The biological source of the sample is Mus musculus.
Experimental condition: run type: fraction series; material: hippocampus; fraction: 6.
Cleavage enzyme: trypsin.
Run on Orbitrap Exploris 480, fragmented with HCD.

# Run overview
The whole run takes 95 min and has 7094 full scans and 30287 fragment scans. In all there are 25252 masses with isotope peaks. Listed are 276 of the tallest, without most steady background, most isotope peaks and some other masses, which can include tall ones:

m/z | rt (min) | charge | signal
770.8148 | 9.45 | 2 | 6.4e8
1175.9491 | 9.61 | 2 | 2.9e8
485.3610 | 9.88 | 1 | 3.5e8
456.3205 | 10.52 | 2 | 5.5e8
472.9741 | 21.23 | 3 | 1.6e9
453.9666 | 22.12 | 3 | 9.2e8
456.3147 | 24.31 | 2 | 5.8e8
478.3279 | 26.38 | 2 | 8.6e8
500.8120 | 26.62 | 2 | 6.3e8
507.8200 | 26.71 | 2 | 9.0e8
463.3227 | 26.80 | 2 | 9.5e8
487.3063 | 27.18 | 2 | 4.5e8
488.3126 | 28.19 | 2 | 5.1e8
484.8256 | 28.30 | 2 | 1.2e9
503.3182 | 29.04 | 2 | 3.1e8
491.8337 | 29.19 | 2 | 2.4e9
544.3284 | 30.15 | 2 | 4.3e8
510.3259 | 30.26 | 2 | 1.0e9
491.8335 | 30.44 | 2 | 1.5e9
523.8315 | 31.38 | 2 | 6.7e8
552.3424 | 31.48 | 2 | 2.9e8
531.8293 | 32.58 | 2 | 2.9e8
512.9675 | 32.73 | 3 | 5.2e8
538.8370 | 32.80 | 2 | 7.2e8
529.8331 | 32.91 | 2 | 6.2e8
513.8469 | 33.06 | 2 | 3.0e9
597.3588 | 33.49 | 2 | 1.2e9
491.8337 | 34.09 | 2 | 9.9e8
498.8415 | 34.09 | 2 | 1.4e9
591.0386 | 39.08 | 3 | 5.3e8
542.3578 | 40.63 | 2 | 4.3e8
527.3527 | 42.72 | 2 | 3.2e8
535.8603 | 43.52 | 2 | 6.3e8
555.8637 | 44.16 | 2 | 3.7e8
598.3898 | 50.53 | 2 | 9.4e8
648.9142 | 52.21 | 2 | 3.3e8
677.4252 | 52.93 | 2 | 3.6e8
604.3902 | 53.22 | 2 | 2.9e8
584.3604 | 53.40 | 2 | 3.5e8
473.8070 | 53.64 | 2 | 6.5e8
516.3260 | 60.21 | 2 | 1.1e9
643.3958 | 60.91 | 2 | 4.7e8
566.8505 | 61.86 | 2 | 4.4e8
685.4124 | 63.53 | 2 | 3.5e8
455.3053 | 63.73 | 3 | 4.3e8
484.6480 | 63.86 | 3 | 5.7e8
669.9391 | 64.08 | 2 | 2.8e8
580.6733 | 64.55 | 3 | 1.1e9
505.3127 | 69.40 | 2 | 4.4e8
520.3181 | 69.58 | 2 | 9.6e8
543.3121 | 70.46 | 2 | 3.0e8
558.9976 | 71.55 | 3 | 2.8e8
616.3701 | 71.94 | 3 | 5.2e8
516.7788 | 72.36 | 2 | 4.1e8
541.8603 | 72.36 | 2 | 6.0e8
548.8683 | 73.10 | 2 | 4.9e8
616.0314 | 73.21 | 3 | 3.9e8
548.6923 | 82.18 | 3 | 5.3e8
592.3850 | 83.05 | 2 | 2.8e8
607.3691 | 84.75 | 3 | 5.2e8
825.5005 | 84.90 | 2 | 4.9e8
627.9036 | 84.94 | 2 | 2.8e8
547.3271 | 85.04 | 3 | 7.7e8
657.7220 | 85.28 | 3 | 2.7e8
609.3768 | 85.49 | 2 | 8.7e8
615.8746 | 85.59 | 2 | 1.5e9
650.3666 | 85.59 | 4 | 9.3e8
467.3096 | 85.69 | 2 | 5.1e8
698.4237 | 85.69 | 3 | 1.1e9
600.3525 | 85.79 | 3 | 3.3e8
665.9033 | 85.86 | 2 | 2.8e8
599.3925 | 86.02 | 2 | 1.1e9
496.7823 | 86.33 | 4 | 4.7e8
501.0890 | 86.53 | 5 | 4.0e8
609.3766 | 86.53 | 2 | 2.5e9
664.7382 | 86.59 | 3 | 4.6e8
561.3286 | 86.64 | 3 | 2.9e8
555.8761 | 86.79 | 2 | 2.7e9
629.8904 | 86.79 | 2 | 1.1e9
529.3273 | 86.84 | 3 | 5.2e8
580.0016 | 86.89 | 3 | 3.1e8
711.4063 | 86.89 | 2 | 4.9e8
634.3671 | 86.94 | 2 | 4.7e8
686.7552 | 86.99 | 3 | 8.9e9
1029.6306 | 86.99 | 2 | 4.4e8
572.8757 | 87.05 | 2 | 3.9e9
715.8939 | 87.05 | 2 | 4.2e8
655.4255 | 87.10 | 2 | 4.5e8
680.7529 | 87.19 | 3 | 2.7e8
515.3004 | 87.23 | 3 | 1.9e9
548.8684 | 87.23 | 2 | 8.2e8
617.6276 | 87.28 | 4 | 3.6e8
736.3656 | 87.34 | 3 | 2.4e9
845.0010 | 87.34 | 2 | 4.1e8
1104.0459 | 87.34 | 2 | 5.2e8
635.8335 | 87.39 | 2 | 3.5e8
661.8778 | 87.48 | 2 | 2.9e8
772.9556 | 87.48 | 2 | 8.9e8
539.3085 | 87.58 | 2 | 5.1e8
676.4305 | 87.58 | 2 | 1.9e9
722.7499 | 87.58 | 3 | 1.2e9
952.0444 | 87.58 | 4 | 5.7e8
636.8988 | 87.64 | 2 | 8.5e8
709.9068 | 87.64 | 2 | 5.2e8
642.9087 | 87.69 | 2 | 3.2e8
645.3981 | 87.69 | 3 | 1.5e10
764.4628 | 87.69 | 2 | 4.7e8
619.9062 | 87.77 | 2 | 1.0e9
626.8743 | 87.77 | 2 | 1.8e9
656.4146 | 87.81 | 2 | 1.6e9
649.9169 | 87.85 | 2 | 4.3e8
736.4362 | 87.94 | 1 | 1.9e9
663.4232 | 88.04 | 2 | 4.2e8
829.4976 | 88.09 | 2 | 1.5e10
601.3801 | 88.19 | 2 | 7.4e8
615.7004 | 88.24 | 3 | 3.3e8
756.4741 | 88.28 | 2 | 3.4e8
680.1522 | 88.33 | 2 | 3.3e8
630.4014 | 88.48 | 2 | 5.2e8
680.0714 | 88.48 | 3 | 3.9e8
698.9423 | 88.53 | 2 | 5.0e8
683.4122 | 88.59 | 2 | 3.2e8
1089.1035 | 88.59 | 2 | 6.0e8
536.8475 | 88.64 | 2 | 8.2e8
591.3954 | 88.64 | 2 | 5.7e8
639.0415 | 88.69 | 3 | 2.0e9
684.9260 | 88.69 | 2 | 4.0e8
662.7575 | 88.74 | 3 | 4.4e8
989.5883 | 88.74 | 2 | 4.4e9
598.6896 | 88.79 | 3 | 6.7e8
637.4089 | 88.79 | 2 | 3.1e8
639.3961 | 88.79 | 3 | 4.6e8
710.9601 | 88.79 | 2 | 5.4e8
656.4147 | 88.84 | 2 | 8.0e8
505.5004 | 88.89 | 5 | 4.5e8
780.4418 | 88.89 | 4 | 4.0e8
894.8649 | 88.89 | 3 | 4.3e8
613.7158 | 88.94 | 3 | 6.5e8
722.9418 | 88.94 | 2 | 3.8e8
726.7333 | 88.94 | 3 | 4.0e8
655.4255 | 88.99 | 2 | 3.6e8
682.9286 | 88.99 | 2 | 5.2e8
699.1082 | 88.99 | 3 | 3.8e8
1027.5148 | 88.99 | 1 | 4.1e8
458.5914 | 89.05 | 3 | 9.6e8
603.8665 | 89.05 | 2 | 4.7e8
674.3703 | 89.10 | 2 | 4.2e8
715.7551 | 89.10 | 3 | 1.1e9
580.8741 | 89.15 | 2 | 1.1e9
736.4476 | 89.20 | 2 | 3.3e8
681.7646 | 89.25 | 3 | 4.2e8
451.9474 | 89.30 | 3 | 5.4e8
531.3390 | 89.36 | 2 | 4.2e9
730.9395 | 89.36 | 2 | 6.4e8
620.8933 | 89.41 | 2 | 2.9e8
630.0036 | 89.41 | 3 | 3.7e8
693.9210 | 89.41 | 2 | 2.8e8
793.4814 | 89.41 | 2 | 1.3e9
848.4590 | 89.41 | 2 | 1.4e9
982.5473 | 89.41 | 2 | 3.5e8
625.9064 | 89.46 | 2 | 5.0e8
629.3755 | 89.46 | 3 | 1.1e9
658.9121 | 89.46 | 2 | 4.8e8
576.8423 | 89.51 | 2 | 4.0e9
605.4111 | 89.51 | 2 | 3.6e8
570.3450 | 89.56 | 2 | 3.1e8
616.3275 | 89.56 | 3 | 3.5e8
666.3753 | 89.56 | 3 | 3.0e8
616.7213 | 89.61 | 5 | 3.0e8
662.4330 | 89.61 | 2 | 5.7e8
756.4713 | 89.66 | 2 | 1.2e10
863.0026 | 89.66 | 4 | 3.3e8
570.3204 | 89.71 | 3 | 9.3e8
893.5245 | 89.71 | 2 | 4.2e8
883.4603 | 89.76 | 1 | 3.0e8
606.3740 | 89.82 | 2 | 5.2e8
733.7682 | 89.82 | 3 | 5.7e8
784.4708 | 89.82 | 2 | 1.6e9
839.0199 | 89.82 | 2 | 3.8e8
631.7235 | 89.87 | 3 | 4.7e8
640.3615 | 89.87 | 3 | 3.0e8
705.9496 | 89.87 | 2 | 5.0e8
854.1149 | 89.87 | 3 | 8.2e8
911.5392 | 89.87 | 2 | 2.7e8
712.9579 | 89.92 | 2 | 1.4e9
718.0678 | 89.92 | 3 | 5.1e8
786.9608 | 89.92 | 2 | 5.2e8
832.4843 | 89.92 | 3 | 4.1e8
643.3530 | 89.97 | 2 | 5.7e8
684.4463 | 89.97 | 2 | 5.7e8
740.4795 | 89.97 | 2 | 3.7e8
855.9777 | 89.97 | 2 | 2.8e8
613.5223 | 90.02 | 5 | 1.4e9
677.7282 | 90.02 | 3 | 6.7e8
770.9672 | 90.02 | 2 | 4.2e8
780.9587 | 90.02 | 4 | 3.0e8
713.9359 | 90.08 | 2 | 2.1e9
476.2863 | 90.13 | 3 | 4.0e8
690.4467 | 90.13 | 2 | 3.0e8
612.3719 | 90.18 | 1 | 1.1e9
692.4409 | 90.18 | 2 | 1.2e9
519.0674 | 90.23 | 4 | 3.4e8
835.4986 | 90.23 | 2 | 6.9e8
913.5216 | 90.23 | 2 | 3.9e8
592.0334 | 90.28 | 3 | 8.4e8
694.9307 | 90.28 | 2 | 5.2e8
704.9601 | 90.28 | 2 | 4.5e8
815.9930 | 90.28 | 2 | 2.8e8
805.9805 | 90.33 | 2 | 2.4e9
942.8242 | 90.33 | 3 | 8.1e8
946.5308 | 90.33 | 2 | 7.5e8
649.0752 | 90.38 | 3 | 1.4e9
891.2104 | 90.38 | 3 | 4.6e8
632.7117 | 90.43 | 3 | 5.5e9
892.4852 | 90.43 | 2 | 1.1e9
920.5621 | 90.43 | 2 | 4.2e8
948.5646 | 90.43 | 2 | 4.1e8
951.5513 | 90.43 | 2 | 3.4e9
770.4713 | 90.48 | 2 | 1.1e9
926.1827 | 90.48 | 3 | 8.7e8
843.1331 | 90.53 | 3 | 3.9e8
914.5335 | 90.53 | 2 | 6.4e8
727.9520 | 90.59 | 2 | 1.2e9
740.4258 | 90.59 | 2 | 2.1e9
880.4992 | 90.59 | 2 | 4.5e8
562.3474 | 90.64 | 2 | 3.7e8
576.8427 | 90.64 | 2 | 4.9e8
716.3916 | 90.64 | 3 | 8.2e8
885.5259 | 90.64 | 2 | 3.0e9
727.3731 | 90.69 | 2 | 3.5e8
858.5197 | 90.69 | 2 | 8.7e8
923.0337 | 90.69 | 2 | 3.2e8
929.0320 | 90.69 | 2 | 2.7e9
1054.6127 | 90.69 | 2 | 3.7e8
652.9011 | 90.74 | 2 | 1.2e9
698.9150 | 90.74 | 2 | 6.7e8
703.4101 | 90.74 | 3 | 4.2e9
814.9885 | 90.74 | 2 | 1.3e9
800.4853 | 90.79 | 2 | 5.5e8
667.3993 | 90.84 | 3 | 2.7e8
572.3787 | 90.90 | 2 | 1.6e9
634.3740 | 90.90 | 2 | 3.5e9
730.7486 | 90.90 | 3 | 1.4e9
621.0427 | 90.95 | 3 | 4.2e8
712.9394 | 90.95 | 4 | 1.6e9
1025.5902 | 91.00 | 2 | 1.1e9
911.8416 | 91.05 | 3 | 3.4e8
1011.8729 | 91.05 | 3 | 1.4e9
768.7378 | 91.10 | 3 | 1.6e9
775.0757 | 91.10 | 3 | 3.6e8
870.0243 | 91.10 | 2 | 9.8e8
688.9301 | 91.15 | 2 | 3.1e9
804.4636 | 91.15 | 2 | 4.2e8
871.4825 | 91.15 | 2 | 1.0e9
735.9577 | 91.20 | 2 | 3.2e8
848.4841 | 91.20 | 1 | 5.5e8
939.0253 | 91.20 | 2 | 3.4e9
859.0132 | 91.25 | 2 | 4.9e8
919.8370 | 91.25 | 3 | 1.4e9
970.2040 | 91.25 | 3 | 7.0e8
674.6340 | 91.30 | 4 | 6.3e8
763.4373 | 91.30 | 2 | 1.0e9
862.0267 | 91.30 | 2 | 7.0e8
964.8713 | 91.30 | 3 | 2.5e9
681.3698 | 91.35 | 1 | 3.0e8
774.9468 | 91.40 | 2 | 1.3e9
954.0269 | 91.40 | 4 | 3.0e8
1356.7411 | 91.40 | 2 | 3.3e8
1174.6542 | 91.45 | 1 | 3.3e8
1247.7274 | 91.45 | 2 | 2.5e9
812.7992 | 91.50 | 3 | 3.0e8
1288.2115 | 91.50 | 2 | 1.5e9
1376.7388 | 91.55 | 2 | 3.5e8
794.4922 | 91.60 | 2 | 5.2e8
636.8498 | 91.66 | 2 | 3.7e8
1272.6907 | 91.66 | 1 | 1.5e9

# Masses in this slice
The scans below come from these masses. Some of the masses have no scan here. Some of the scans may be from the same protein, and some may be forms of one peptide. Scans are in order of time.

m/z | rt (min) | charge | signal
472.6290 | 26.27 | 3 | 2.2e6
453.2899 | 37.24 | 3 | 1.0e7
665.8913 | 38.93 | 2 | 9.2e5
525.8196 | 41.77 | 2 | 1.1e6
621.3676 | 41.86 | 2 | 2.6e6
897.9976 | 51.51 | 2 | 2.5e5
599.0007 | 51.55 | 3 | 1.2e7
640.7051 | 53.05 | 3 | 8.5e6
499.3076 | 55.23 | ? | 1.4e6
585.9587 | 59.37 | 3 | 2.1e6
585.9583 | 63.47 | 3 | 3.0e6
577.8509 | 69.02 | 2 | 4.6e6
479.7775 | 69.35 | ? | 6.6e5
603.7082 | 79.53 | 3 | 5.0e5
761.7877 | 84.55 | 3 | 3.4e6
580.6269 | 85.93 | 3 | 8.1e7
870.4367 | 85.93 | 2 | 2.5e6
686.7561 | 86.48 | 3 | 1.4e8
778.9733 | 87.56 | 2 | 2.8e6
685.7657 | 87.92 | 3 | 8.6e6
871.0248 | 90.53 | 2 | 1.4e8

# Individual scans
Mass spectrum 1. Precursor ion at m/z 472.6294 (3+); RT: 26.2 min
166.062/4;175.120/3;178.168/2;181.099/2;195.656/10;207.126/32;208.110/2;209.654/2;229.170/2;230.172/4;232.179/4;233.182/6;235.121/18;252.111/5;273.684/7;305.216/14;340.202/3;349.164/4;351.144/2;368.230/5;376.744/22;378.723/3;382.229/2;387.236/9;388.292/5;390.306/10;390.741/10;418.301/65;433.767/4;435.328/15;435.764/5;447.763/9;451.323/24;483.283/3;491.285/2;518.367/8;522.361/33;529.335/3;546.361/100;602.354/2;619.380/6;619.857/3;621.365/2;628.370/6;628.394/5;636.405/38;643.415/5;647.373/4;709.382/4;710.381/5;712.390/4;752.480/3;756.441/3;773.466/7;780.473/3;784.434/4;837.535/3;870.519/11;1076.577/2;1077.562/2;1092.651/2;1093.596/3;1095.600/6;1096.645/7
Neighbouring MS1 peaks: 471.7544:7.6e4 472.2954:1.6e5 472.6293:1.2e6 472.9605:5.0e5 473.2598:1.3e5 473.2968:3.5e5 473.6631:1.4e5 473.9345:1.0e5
Identified fragments:
mz,ion
546.36,b2
418.30,b1
636.41,y3
522.36,y2
207.13,int PH-CO
451.32,y1
235.12,int PH
305.22,whole tag
870.52,y5
390.74,b4++
390.31,a1
447.76,b5++
387.24,y4++
518.37,a2
773.47,y4
619.38,y3-NH3
643.42,b3
252.11,int HN
435.76,y5++
349.16,int PHN
780.47,b4
752.48,a4
378.72,y4-NH3++
483.28,b6++
756.44,y4-NH3
529.34,b2-NH3
382.23,b4-NH3++
491.29,y6-NH3++
Possible peptides:
1. (+304.21)-IQPHNAK(+304.21) (confidence 0.99)

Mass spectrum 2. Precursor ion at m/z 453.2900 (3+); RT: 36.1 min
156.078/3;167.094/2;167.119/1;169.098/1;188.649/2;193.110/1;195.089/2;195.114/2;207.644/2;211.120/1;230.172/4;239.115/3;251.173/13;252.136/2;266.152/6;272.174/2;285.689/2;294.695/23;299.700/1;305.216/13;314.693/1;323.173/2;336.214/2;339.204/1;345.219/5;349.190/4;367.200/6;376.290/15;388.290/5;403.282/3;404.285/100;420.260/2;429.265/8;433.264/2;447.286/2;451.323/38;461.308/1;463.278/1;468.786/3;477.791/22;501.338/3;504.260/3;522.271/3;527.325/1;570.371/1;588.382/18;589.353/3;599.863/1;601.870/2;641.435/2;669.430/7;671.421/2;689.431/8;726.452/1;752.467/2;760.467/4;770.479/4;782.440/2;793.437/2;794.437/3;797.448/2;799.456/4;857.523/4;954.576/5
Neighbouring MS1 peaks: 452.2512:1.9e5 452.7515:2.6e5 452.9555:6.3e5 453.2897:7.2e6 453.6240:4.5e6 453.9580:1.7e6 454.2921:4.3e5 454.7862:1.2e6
Identified fragments:
mz,ion
404.29,b1
451.32,y1
294.70,y2++
477.79,y6++
588.38,y2
376.29,a1
305.22,whole tag
429.27,y5++
689.43,y3
669.43,b4
367.20,int PPAT
266.15,int PPA
345.22,y3++
954.58,y6
770.48,b5
760.47,y4
857.52,y5
239.12,int TH
501.34,b2
504.26,int PPATH
468.79,y6-H2O++
336.21,y3-H2O++
195.11,int PP
752.47,b5-H2O
641.44,a4
420.26,y5-H2O++
671.42,y3-H2O
447.29,precursor-H2O+++
211.12,int TH-CO
169.10,int PA
167.12,int PP-CO
570.37,y2-H2O
Possible peptides:
1. (+304.21)-VPPATHK(+304.21) (confidence 0.99)

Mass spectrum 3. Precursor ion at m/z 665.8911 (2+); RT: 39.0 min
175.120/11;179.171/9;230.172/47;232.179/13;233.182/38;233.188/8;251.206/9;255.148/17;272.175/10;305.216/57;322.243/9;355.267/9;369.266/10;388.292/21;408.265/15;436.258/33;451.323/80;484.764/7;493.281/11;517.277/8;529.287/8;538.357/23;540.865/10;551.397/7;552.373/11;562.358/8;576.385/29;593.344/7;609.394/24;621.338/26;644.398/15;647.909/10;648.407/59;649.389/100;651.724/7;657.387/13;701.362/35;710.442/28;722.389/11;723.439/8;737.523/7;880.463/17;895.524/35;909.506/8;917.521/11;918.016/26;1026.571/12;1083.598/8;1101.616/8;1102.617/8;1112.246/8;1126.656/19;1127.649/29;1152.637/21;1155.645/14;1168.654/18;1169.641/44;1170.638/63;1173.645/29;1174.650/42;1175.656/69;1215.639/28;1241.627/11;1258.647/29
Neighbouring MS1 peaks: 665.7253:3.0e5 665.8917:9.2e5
Identified fragments:
mz,ion
451.32,y1
305.22,whole tag
895.52,y6
436.26,b1
710.44,y4
621.34,b3
609.39,y3
880.46,b6
408.27,a1
493.28,b2
722.39,b4
552.37,y2
593.34,a3
Possible peptides:
1. (+304.21)-MGQTGTK(+304.21) (confidence 0.99)

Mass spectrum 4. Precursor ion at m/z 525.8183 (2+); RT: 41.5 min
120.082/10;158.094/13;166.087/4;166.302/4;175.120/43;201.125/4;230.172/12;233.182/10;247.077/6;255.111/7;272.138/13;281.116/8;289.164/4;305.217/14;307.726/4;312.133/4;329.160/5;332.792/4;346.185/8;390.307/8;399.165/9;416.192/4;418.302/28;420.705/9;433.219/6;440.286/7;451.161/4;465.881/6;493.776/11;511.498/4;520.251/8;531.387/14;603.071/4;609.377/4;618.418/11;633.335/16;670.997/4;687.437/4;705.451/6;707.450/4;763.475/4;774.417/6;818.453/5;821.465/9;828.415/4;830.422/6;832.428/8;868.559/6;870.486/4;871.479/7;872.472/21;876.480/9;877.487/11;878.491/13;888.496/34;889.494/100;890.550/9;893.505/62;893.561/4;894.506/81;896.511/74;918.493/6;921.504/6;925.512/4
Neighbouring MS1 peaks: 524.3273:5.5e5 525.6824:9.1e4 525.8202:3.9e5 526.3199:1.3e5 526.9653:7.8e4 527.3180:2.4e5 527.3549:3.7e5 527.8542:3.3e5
Identified fragments:
mz,ion
175.12,y1
418.30,b1
633.34,y6
305.22,whole tag
531.39,b2
272.14,y2-NH3
158.09,y1-NH3
618.42,b3
520.25,y5
390.31,a1
346.19,y3
705.45,b4
433.22,y4
329.16,y3-NH3
289.16,y2
687.44,b4-H2O
416.19,y4-NH3
Possible peptides:
1. (+304.21)-LLSSGNR (confidence 0.99)

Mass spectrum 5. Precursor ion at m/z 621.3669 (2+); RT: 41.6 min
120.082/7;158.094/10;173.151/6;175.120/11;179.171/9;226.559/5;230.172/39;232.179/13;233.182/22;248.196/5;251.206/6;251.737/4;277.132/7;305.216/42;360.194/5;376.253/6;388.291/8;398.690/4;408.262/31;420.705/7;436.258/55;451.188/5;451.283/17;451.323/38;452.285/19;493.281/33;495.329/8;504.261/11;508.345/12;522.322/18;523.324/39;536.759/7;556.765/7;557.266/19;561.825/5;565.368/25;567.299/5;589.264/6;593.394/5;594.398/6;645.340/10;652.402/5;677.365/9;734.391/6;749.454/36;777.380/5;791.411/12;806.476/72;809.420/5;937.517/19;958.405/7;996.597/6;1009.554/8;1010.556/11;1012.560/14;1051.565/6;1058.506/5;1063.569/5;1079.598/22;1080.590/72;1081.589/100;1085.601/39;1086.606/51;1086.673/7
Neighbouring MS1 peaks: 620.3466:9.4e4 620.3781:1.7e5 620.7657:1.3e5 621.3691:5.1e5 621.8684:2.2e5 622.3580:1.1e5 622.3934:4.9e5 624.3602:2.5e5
Identified fragments:
mz,ion
806.48,y6
436.26,b1
305.22,whole tag
451.32,y1
749.45,y5
493.28,b2
408.26,a1
565.37,y3
791.41,b6
508.35,y2
677.37,b4
734.39,b5
652.40,y4
Possible peptides:
1. (+304.21)-MGPSGGK(+304.21) (confidence 0.99)

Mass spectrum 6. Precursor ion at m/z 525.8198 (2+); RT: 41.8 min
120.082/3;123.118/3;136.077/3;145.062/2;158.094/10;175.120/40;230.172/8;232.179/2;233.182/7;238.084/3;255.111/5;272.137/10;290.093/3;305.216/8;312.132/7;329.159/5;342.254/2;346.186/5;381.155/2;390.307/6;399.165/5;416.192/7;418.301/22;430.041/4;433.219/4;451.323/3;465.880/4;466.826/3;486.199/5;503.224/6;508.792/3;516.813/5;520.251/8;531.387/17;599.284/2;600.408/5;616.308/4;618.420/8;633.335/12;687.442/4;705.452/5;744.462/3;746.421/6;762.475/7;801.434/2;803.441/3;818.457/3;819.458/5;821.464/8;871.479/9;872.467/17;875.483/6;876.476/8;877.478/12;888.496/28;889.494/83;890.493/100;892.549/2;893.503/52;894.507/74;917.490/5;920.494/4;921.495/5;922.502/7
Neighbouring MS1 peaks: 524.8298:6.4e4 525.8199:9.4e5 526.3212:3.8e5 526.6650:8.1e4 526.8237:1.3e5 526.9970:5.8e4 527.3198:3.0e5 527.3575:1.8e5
The same precursor as scan 4 and at about the same time. The peaks in common include scan 4's b2, b3, b4, y1, y3, y4, y5 and y6.
Identified fragments:
mz,ion
175.12,y1
418.30,b1
531.39,b2
633.34,y6
158.09,y1-NH3
272.14,y2-NH3
305.22,whole tag
618.42,b3
520.25,y5
416.19,y4-NH3
762.48,b5
390.31,a1
503.22,y5-NH3
346.19,y3
705.45,b4
329.16,y3-NH3
600.41,b3-H2O
516.81,precursor-H2O++
616.31,y6-NH3
433.22,y4
687.44,b4-H2O
744.46,b5-H2O
Possible peptides:
1. (+304.21)-LLSSGNR (confidence 0.99)

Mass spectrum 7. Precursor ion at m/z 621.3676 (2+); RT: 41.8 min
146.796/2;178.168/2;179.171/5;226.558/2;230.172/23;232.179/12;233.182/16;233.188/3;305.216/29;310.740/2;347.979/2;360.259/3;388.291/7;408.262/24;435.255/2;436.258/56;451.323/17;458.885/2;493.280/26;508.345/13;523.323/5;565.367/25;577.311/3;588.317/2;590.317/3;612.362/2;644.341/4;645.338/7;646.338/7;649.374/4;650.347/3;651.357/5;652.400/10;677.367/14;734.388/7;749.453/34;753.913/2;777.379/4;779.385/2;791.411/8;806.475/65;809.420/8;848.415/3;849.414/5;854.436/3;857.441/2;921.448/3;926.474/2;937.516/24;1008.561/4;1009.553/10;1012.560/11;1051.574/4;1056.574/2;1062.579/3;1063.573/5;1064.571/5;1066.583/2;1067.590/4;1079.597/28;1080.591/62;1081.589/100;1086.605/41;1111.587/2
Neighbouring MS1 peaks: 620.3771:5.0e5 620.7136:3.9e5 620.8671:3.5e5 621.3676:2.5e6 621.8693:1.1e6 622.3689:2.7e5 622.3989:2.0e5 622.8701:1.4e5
The same precursor as scan 5 and at about the same time. The peaks in common include that scan's b5, b6, y1, y2, y3, y4, y5 and y6.
Identified fragments:
mz,ion
806.48,y6
436.26,b1
749.45,y5
305.22,whole tag
493.28,b2
565.37,y3
408.26,a1
451.32,y1
677.37,b4
508.35,y2
652.40,y4
791.41,b6
734.39,b5
649.37,a4
612.36,precursor-H2O++
Possible peptides:
1. (+304.21)-MGPSGGK(+304.21) (confidence 0.99)

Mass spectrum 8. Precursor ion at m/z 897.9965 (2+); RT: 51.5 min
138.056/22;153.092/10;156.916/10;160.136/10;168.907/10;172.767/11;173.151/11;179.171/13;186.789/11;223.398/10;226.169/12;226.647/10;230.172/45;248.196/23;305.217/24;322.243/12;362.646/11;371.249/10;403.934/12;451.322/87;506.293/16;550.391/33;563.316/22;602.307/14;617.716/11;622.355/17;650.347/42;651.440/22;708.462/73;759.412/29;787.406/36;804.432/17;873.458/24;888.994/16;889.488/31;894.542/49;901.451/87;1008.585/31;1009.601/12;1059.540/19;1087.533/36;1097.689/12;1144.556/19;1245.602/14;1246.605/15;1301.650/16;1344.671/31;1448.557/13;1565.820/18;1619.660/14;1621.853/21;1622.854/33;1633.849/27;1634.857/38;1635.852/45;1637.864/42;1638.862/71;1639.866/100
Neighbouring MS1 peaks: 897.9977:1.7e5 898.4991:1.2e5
Identified fragments:
mz,ion
451.32,y1
901.45,b7
708.46,y4
894.54,y5
650.35,b5
787.41,b6
1087.53,b8
550.39,y2
1344.67,b11
889.49,precursor-NH3++
1008.59,y6
759.41,a6
305.22,whole tag
873.46,a7
563.32,b4
651.44,y3
1144.56,b9
1059.54,a8
622.36,a5
888.99,precursor-H2O++
506.29,b3
1246.61,b10 M+1
1245.60,b10
Possible peptides:
1. (+304.21)-GGSGSHNWGTVK(+304.21) (confidence 0.99)

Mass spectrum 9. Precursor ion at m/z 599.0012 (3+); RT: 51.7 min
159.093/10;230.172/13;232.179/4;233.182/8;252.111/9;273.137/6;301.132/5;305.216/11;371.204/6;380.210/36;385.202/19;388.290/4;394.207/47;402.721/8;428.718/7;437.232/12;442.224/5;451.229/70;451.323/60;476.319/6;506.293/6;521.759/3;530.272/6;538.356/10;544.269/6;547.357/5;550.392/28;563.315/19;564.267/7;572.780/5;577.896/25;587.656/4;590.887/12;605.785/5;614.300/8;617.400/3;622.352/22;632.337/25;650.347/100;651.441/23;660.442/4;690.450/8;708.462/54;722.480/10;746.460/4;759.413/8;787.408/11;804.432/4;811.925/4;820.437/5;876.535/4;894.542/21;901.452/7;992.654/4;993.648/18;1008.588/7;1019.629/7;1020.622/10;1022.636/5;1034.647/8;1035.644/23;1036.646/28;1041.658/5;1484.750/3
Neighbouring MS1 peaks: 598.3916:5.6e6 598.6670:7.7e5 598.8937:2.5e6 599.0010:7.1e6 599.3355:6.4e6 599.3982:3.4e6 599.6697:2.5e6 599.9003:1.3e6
Same neutral mass as scan 8, in a different charge state and at about the same time. Shared peaks include that scan's b6, b7, y1, y2, y3, y4, y5 and y6.
Identified fragments:
mz,ion
650.35,b5
451.23,b7++
451.32,y1
708.46,y4
394.21,b6++
550.39,y2
632.34,b5-H2O
651.44,y3
622.35,a5
894.54,y5
563.32,b4
385.20,b6-H2O++
787.41,b6
305.22,whole tag
159.09,imm. W
252.11,int HN
614.30,b10-H2O++
690.45,y4-H2O
759.41,a6
901.45,b7
1008.59,y6
564.27,b9-NH3++
506.29,b3
273.14,int NW-CO
544.27,b8++
572.78,b9++
301.13,int NW
442.22,b7-H2O++
876.54,y5-H2O
Possible peptides:
1. (+304.21)-GGSGSHNWGTVK(+304.21) (confidence 0.99)

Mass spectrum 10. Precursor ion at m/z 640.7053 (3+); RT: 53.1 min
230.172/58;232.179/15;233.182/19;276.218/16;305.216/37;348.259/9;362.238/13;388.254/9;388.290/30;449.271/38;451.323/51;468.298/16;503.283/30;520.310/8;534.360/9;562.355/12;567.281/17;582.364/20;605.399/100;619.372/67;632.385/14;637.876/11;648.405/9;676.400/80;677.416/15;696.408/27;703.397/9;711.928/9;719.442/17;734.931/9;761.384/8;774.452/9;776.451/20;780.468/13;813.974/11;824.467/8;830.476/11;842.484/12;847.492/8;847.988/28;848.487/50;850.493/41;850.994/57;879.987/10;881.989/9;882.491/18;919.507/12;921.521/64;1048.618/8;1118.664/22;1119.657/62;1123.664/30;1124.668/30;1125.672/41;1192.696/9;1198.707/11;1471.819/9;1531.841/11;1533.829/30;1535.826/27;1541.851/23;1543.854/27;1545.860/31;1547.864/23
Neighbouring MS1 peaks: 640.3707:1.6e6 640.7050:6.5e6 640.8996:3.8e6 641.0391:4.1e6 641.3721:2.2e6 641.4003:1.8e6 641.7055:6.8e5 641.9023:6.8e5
Identified fragments:
mz,ion
619.37,precursor-CH4SO+++
921.52,y5
451.32,y1
305.22,whole tag
503.28,b2-CH4SO
696.41,y3
582.36,y2
567.28,b2
677.42,y6++
734.93,y7++
824.47,y4
Possible peptides:
1. (+304.21)-M(+15.99)DK(+304.21)PQNMK(+304.21) (confidence 0.90)
Probably co-isolated: (+304.21)-GSLNPGK(+304.21), charge 2, m/z 640.90; its peaks: b2 449.27, b3 562.36, y3 605.40, b4 676.40, y4 719.44, b6 830.48

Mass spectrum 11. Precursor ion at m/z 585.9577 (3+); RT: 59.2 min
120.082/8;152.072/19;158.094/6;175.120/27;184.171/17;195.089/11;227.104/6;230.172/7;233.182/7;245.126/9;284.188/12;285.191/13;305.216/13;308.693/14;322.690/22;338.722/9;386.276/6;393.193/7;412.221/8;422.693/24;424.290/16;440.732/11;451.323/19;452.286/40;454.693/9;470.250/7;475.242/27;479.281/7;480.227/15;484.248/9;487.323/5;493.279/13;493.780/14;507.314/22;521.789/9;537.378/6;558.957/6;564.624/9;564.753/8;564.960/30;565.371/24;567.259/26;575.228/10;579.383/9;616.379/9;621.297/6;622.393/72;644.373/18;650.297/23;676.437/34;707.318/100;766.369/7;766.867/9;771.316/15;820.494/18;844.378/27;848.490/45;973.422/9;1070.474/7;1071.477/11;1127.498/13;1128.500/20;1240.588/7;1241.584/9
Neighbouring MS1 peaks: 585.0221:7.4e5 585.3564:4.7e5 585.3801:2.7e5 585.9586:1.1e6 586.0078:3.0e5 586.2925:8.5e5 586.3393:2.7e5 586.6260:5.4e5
Identified fragments:
mz,ion
707.32,y7-CH4SO
622.39,b3
848.49,b5
452.29,b1
844.38,y8-CH4SO
175.12,y1
567.26,y5
422.69,y8-CH4SO++
565.37,b2
650.30,y6-CH4SO
820.49,a5
424.29,a1
771.32,y7
480.23,y4
493.78,b6++ M+1
1127.50,y11-CH4SO
305.22,whole tag
493.28,b6++
973.42,y9-CH4SO
245.13,y2-NH3
1241.58,y12-CH4SO M+1
521.79,b7++
564.62,precursor-CH4SO+++
454.69,y8++
120.08,imm. F
1070.47,y10-CH4SO
1240.59,y12-CH4SO
393.19,y3
158.09,y1-NH3
537.38,a2
Possible peptides:
1. (+304.21)-FLGPEHGM(+15.99)SSMSR (confidence 0.99)

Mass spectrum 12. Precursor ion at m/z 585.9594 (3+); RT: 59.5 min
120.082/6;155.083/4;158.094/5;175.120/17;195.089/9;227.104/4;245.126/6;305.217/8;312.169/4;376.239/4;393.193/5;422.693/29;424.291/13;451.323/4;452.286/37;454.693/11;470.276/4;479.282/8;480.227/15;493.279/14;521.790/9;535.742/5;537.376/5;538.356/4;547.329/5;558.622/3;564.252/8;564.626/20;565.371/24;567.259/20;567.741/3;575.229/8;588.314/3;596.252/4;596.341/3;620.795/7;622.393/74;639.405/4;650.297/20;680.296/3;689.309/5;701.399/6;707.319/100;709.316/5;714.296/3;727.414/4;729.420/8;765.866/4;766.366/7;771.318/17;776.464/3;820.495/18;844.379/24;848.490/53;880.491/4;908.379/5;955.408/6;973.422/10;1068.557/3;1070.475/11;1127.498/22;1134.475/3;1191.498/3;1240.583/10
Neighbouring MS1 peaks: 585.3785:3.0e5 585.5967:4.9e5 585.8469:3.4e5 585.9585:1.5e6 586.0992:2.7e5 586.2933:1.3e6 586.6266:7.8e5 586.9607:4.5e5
Same precursor as scan 11 and at about the same time. The peaks in common include scan 11's b6++, b7++, y1, y3, y4, y5, y7 and y8++.
Identified fragments:
mz,ion
707.32,y7-CH4SO
622.39,b3
848.49,b5
452.29,b1
422.69,y8-CH4SO++
565.37,b2
844.38,y8-CH4SO
1127.50,y11-CH4SO
567.26,y5
650.30,y6-CH4SO
564.63,precursor-CH4SO+++
820.50,a5
771.32,y7
175.12,y1
480.23,y4
493.28,b6++
424.29,a1
454.69,y8++
1070.48,y10-CH4SO
973.42,y9-CH4SO
1240.58,y12-CH4SO
521.79,b7++
195.09,int HG
564.25,y11-CH4SO++
305.22,whole tag
245.13,y2-NH3
120.08,imm. F
537.38,a2
908.38,y8
535.74,y10-CH4SO++
158.09,y1-NH3
393.19,y3
227.10,int PE
155.08,int GP
596.25,y11++
1191.50,y11
714.30,y6
567.74,y10++
1134.48,y10
Possible peptides:
1. (+304.21)-FLGPEHGM(+15.99)SSMSR (confidence 0.99)

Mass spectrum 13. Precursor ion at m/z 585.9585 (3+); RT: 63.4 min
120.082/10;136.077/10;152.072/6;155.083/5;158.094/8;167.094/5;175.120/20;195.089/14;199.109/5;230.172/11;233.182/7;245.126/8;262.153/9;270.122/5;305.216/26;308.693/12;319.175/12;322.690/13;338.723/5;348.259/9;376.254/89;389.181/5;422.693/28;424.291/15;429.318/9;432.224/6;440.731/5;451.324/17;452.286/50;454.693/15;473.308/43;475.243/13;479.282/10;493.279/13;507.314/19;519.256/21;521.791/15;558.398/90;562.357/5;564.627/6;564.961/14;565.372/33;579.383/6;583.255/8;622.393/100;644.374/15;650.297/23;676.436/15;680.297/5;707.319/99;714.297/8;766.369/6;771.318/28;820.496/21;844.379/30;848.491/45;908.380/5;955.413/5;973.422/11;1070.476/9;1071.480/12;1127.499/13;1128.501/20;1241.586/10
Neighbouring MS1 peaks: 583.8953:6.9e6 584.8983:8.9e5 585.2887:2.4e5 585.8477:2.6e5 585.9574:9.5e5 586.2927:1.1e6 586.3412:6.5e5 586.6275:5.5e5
Same precursor as scan 11, but 4 min later. A modification may sit on another residue here, which would move the fragments between the two sites. The peaks in common include that scan's b2, b3, b5, b6++, b7++, y1, y7 and y8++.
Identified fragments:
mz,ion
622.39,b3
707.32,y7-CH4SO
452.29,b1
848.49,b5
565.37,b2
844.38,y8-CH4SO
422.69,y8-CH4SO++
771.32,y7
305.22,whole tag
650.30,y6-CH4SO
519.26,y5-CH4SO
820.50,a5
175.12,y1
424.29,a1
454.69,y8++
521.79,b7++
493.28,b6++
1127.50,y11-CH4SO
1071.48,y10-CH4SO M+1
973.42,y9-CH4SO
120.08,imm. F
262.15,y2
1070.48,y10-CH4SO
158.09,y1-NH3
583.26,y5
245.13,y2-NH3
714.30,y6
564.63,precursor-CH4SO+++
432.22,y4-CH4SO
908.38,y8
Possible peptides:
1. (+304.21)-FLGPEHGMSSM(+15.99)SR (confidence 0.95)
2. (+304.21)-FLGPEHGM(+15.99)SSMSR (confidence 0.05)
Too few site-determining ions to place the modification firmly.

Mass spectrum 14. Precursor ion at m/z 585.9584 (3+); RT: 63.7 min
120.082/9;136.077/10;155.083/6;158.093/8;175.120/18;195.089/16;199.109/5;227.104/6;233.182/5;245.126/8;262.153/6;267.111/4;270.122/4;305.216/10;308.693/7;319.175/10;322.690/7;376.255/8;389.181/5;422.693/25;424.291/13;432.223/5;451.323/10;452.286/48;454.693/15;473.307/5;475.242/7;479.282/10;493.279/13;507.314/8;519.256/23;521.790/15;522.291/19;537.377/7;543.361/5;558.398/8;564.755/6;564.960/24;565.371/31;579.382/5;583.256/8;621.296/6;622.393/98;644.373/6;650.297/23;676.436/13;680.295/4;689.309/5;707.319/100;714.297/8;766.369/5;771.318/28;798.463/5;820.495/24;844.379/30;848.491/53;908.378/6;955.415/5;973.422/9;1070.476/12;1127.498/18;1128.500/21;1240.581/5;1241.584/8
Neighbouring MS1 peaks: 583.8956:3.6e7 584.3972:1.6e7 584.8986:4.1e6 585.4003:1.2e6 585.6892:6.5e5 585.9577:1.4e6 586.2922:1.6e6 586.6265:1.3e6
Same precursor as scan 13 and at about the same time. The peaks in common include that scan's b7++, y1, y2, y5, y6, y7, y8 and y8++.
Identified fragments:
mz,ion
707.32,y7-CH4SO
622.39,b3
848.49,b5
452.29,b1
565.37,b2
844.38,y8-CH4SO
771.32,y7
422.69,y8-CH4SO++
820.50,a5
519.26,y5-CH4SO
650.30,y6-CH4SO
1128.50,y11-CH4SO M+1
522.29,b7++ M+1
175.12,y1
1127.50,y11-CH4SO
195.09,int HG
521.79,b7++
454.69,y8++
424.29,a1
493.28,b6++
1070.48,y10-CH4SO
305.22,whole tag
973.42,y9-CH4SO
120.08,imm. F
245.13,y2-NH3
714.30,y6
158.09,y1-NH3
583.26,y5
537.38,a2
262.15,y2
227.10,int PE
908.38,y8
155.08,int GP
432.22,y4-CH4SO
1240.58,y12-CH4SO
199.11,int PE-CO
267.11,int EH
Possible peptides:
1. (+304.21)-FLGPEHGMSSM(+15.99)SR (confidence 0.95)
2. (+304.21)-FLGPEHGM(+15.99)SSMSR (confidence 0.05)
Too few site-determining ions to place the modification firmly.

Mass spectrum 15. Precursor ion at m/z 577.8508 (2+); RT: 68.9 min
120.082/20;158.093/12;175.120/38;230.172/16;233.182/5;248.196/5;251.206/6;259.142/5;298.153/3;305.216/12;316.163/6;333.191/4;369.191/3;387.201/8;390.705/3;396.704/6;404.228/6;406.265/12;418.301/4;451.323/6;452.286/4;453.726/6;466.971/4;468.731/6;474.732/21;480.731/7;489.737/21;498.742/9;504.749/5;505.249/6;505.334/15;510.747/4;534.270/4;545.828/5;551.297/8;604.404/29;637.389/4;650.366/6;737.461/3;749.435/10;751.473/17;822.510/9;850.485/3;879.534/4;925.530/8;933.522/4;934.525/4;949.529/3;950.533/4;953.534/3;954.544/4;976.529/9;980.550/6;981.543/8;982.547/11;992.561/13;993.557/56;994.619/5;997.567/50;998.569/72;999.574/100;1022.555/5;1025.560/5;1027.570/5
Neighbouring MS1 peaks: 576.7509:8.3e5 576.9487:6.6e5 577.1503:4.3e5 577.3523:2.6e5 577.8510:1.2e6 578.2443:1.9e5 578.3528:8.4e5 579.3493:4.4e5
Identified fragments:
mz,ion
175.12,y1
604.40,b3
120.08,imm. F
751.47,b4
505.33,b2
406.27,b1
158.09,y1-NH3
305.22,whole tag
749.44,y7
822.51,b5
551.30,y5
387.20,y4-NH3
316.16,y3-NH3
404.23,y4
650.37,y6
259.14,y2-NH3
534.27,y5-NH3
333.19,y3
879.53,b6
Possible peptides:
1. (+304.21)-TVVFAGTR (confidence 0.99)

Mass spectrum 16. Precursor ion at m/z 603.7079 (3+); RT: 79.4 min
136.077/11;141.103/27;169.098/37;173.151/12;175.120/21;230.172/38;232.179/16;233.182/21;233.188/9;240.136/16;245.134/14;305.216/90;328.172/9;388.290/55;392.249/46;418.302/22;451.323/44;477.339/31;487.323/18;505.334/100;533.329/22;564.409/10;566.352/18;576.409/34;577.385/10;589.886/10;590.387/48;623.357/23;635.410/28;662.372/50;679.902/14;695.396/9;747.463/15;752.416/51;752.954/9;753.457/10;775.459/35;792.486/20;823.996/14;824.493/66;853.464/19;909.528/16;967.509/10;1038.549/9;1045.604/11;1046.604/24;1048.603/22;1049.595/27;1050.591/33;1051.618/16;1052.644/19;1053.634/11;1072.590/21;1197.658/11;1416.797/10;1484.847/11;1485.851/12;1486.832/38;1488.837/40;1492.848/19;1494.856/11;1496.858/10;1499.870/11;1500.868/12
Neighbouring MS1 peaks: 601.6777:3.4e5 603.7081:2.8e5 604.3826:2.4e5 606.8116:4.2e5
Identified fragments:
mz,ion
305.22,whole tag
451.32,y1
623.36,b5++
1072.59,y6
909.53,y5
679.90,b6++
136.08,imm. Y
564.41,y2
Possible peptides:
1. (+304.21)-K(+304.21)YSEELK(+304.21) (confidence 0.90)

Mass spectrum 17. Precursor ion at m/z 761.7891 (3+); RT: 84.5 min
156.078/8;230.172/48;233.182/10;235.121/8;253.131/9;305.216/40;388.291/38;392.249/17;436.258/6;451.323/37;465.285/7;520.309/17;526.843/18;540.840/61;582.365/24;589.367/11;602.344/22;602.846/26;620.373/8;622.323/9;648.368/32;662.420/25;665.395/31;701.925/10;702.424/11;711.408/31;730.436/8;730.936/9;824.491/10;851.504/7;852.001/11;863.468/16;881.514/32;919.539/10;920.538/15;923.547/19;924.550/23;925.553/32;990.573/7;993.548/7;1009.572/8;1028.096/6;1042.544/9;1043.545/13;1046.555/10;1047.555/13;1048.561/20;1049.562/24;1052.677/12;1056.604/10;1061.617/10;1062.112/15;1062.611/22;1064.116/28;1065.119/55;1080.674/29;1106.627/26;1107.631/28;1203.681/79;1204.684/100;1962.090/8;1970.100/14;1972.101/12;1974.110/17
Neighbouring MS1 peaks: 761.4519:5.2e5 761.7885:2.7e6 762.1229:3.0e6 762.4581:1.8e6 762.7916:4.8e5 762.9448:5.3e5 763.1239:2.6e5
Identified fragments:
mz,ion
1204.68,y8 M+1
1203.68,y8
540.84,b4++
305.22,whole tag
451.32,y1
648.37,b3
881.51,y5
711.41,y3
1080.67,b4
1107.63,y7 M+1
602.85,y8++ M+1
1106.63,y7
582.37,y2
602.34,y8++
392.25,b1
520.31,b2
1052.68,a4
852.00,b10++ M+1
702.42,b7++ M+1
589.37,b5++
824.49,y4
701.93,b7++
622.32,int PPQGIE
730.94,b8++ M+1
730.44,b8++
620.37,a3
1009.57,y6
851.50,b10++
Possible peptides:
1. (+304.21)-SQQK(+304.21)PPQGIEMK(+304.21) (confidence 0.99)

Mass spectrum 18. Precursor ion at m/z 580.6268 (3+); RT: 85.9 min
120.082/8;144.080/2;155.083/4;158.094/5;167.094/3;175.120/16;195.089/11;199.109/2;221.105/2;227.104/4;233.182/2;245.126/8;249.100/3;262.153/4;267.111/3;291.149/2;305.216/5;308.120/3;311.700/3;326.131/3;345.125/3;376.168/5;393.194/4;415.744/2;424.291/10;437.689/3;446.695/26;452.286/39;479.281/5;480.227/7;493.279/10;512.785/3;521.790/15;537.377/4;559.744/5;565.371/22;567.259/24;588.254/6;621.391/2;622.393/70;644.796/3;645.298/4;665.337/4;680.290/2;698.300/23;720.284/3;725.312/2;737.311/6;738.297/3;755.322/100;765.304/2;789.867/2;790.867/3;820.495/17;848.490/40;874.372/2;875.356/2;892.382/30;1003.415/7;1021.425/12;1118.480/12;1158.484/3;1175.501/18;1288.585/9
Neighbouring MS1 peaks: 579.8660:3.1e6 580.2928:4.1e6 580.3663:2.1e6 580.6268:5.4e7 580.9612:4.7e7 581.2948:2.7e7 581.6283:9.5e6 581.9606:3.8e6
Compared with scan 11, the neutral mass is about 15.99 Da lighter. Recurring here: scan 11's b3, b5, b6++, b7++, y1, y3, y4 and y5. Shifted by that mass, divided by the ion's charge: scan 11's y7 to 755.32, y8++ to 446.70.
Identified fragments:
mz,ion
755.32,y7
622.39,b3
848.49,b5
452.29,b1
892.38,y8
446.70,y8++
567.26,y5
698.30,y6
565.37,b2
1175.50,y11
820.50,a5
175.12,y1
521.79,b7++
1118.48,y10
1021.43,y9
195.09,int HG
424.29,a1
493.28,b6++
1288.59,y12
245.13,y2-NH3
120.08,imm. F
1003.42,y9-H2O
480.23,y4
588.25,y11++
737.31,y7-H2O
376.17,y3-NH3
559.74,y10++
158.09,y1-NH3
305.22,whole tag
537.38,a2
155.08,int GP
227.10,int PE
262.15,y2
393.19,y3
645.30,y12++ M+1
665.34,b10-H2O++
267.11,int EH
738.30,y7-NH3
512.79,b7-H2O++
167.09,int HG-CO
249.10,int EH-H2O
1158.48,y11-NH3
326.13,int HGM
644.80,y12++
437.69,y8-H2O++
199.11,int PE-CO
875.36,y8-NH3
680.29,y6-H2O
874.37,y8-H2O
Possible peptides:
1. (+304.21)-FLGPEHGMSSMSR (confidence 0.99)

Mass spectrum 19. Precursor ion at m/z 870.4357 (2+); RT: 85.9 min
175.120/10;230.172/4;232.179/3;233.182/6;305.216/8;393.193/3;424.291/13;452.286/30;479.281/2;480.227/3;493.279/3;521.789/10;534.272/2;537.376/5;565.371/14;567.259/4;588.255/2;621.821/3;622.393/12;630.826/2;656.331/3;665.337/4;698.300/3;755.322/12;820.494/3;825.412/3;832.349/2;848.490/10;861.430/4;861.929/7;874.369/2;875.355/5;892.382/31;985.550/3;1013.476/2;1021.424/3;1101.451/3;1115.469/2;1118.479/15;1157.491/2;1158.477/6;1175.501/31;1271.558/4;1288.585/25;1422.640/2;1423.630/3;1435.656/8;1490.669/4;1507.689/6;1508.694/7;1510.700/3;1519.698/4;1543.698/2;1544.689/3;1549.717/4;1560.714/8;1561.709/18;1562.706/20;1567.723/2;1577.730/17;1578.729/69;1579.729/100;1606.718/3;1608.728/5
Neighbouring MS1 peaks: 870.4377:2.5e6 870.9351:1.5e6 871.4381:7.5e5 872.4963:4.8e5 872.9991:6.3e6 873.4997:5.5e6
Same neutral mass as scan 18, in a different charge state and at about the same time. Recurring here: that scan's y6, y7, y8, y9, y10, y11, y11++ and y12.
Identified fragments:
mz,ion
1175.50,y11
892.38,y8
452.29,b1
1288.59,y12
1118.48,y10
565.37,b2
424.29,a1
622.39,b3
755.32,y7
848.49,b5
521.79,b7++
175.12,y1
305.22,whole tag
861.93,precursor-NH3++
1158.48,y11-NH3
875.36,y8-NH3
537.38,a2
567.26,y5
861.43,precursor-H2O++
665.34,b10-H2O++
1271.56,y12-NH3
493.28,b6++
698.30,y6
820.49,a5
393.19,y3
480.23,y4
621.82,b9-H2O++
985.55,b6
1021.42,y9
1101.45,y10-NH3
630.83,b9++
1157.49,y11-H2O
588.26,y11++
874.37,y8-H2O
Possible peptides:
1. (+304.21)-FLGPEHGMSSMSR (confidence 0.99)

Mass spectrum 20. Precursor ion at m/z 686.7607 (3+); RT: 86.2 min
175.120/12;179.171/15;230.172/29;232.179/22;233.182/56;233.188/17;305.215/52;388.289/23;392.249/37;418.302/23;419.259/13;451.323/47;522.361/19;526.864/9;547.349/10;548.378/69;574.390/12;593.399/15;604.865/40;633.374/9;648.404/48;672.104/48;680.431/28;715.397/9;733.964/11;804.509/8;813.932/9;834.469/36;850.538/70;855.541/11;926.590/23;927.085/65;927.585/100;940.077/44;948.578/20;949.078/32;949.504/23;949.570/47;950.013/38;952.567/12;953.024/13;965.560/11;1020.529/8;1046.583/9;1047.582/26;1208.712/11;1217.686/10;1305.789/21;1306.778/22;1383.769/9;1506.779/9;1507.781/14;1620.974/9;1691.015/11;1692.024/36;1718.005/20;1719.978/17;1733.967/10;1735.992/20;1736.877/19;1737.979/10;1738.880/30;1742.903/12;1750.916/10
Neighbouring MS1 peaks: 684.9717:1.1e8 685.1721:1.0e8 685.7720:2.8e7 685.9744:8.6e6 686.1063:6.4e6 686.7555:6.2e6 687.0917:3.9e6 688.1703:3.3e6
Identified fragments:
mz,ion
850.54,y6
305.22,whole tag
451.32,y1
604.87,b5++
680.43,y4
522.36,y2
593.40,y3
419.26,b1
1208.71,b5
965.56,y7
547.35,b4++
633.37,b6++
Possible peptides:
1. (+304.21)-NLK(+304.21)EDGISAAK(+304.21) (confidence 0.90)

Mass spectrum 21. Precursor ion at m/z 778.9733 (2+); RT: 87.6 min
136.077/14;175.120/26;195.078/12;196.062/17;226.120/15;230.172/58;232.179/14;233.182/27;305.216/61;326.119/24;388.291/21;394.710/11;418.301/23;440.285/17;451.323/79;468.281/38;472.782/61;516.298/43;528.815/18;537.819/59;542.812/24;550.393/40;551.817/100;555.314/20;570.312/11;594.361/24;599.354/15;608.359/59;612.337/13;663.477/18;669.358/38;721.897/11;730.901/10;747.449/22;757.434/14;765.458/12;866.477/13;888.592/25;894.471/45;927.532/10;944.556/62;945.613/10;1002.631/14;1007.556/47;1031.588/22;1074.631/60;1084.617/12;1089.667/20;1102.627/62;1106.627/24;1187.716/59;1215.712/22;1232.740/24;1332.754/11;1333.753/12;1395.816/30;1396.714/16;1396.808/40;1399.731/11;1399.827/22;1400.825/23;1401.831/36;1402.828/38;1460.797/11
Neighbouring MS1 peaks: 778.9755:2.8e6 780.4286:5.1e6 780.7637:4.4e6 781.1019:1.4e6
Identified fragments:
mz,ion
451.32,y1
305.22,whole tag
1007.56,b7
894.47,b6
550.39,y2
468.28,b1
669.36,b4
888.59,y5
1106.63,b8
1089.67,y8
555.31,b2
663.48,y3
440.29,a1
1002.63,y7
136.08,imm. Y
866.48,a6
612.34,b3
945.61,y6
Possible peptides:
1. (+304.21)-YSGGPQIVK(+304.21) (confidence 0.99)

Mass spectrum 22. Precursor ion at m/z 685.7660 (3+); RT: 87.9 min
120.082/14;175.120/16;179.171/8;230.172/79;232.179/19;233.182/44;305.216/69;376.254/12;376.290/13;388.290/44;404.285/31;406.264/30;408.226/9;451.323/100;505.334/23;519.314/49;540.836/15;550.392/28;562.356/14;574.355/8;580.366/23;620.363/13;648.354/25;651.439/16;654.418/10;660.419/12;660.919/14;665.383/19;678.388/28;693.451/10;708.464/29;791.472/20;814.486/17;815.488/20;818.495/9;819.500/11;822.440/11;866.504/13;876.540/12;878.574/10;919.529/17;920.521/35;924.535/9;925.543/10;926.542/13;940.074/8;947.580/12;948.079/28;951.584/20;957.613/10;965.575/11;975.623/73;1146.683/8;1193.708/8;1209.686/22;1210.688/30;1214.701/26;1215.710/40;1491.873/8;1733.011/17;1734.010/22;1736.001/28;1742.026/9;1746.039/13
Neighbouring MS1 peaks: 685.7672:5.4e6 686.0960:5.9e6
Identified fragments:
mz,ion
451.32,y1
975.62,y7
305.22,whole tag
519.31,b2
404.29,b1
708.46,y4
550.39,y2
648.35,b3
651.44,y3
540.84,b4++
376.29,a1
620.36,a3
957.61,y7-H2O
878.57,y6
Possible peptides:
1. (+304.21)-VDEK(+304.21)PGLGTVK(+304.21) (confidence 0.99)

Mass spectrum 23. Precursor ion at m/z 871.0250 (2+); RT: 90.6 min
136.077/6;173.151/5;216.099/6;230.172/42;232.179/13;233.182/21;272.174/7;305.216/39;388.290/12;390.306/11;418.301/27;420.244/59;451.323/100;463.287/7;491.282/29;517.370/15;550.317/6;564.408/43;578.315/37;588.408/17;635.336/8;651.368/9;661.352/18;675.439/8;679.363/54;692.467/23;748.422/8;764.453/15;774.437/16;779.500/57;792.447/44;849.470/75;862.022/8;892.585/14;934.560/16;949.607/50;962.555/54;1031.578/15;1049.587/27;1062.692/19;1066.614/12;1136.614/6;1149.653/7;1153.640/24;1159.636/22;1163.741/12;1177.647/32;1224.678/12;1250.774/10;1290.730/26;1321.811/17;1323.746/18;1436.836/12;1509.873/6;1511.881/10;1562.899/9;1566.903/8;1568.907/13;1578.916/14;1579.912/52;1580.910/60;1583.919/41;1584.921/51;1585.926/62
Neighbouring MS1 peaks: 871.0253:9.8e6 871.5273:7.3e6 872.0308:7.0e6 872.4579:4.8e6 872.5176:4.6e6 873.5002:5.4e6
Identified fragments:
mz,ion
451.32,y1
849.47,b6
420.24,b1
779.50,y4
679.36,b4
962.56,b7
949.61,y6
792.45,b5
564.41,y2
305.22,whole tag
578.32,b3
1177.65,b9
491.28,b2
1049.59,b8
1290.73,b10
692.47,y3
1159.64,b9-H2O
1062.69,y7
661.35,b4-H2O
1321.81,y10
774.44,b5-H2O
934.56,a7
764.45,a5
1031.58,b8-H2O
892.59,y5
1163.74,y8
1250.77,y9
651.37,a4
862.02,precursor-H2O++
675.44,y3-NH3
463.29,a2
1149.65,a9
216.10,int SQ
550.32,a3
Possible peptides:
1. (+304.21)-DASTLGLSQIK(+304.21) (confidence 0.99)

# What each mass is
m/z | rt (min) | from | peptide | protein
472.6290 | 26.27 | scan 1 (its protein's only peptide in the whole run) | (+304.21)-IQPHNAK(+304.21) | Gnl2 (rests on one peptide)
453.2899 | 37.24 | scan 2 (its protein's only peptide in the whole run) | (+304.21)-VPPATHK(+304.21) | St13 (rests on one peptide)
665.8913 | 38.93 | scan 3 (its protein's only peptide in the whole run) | (+304.21)-MGQTGTK(+304.21) | Cdc27 (rests on one peptide)
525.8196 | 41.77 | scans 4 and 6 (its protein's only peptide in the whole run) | (+304.21)-LLSSGNR | Arhgef10 (rests on one peptide)
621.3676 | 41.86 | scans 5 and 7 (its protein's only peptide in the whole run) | (+304.21)-MGPSGGK(+304.21) | Zswim8 (rests on one peptide)
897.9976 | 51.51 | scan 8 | (+304.21)-GGSGSHNWGTVK(+304.21) | Serbp1
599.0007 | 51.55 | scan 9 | (+304.21)-GGSGSHNWGTVK(+304.21) | Serbp1
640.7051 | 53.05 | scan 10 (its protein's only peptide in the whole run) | (+304.21)-M(+15.99)DK(+304.21)PQNMK(+304.21) | Cadps (rests on one peptide)
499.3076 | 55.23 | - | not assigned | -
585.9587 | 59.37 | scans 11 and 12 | (+304.21)-FLGPEHGM(+15.99)SSMSR | Lrrc7
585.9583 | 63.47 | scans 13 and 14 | (+304.21)-FLGPEHGMSSM(+15.99)SR (site uncertain) | Lrrc7
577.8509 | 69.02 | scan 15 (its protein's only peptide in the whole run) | (+304.21)-TVVFAGTR | Plxna1 (rests on one peptide)
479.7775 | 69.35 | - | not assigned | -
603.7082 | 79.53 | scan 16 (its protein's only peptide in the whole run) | (+304.21)-K(+304.21)YSEELK(+304.21) | Wtap (rests on one peptide)
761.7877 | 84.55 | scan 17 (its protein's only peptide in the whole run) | (+304.21)-SQQK(+304.21)PPQGIEMK(+304.21) | Pgm3 (rests on one peptide)
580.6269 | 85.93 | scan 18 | (+304.21)-FLGPEHGMSSMSR | Lrrc7
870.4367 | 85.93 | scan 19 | (+304.21)-FLGPEHGMSSMSR | Lrrc7
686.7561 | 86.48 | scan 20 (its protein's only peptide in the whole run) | (+304.21)-NLK(+304.21)EDGISAAK(+304.21) | Gnao1 (rests on one peptide)
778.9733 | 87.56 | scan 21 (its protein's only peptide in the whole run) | (+304.21)-YSGGPQIVK(+304.21) | Ppp2r5d (rests on one peptide)
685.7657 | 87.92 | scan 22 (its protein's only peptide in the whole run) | (+304.21)-VDEK(+304.21)PGLGTVK(+304.21) | Prrc2b (rests on one peptide)
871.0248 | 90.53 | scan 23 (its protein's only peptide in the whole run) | (+304.21)-DASTLGLSQIK(+304.21) | Birc6 (rests on one peptide)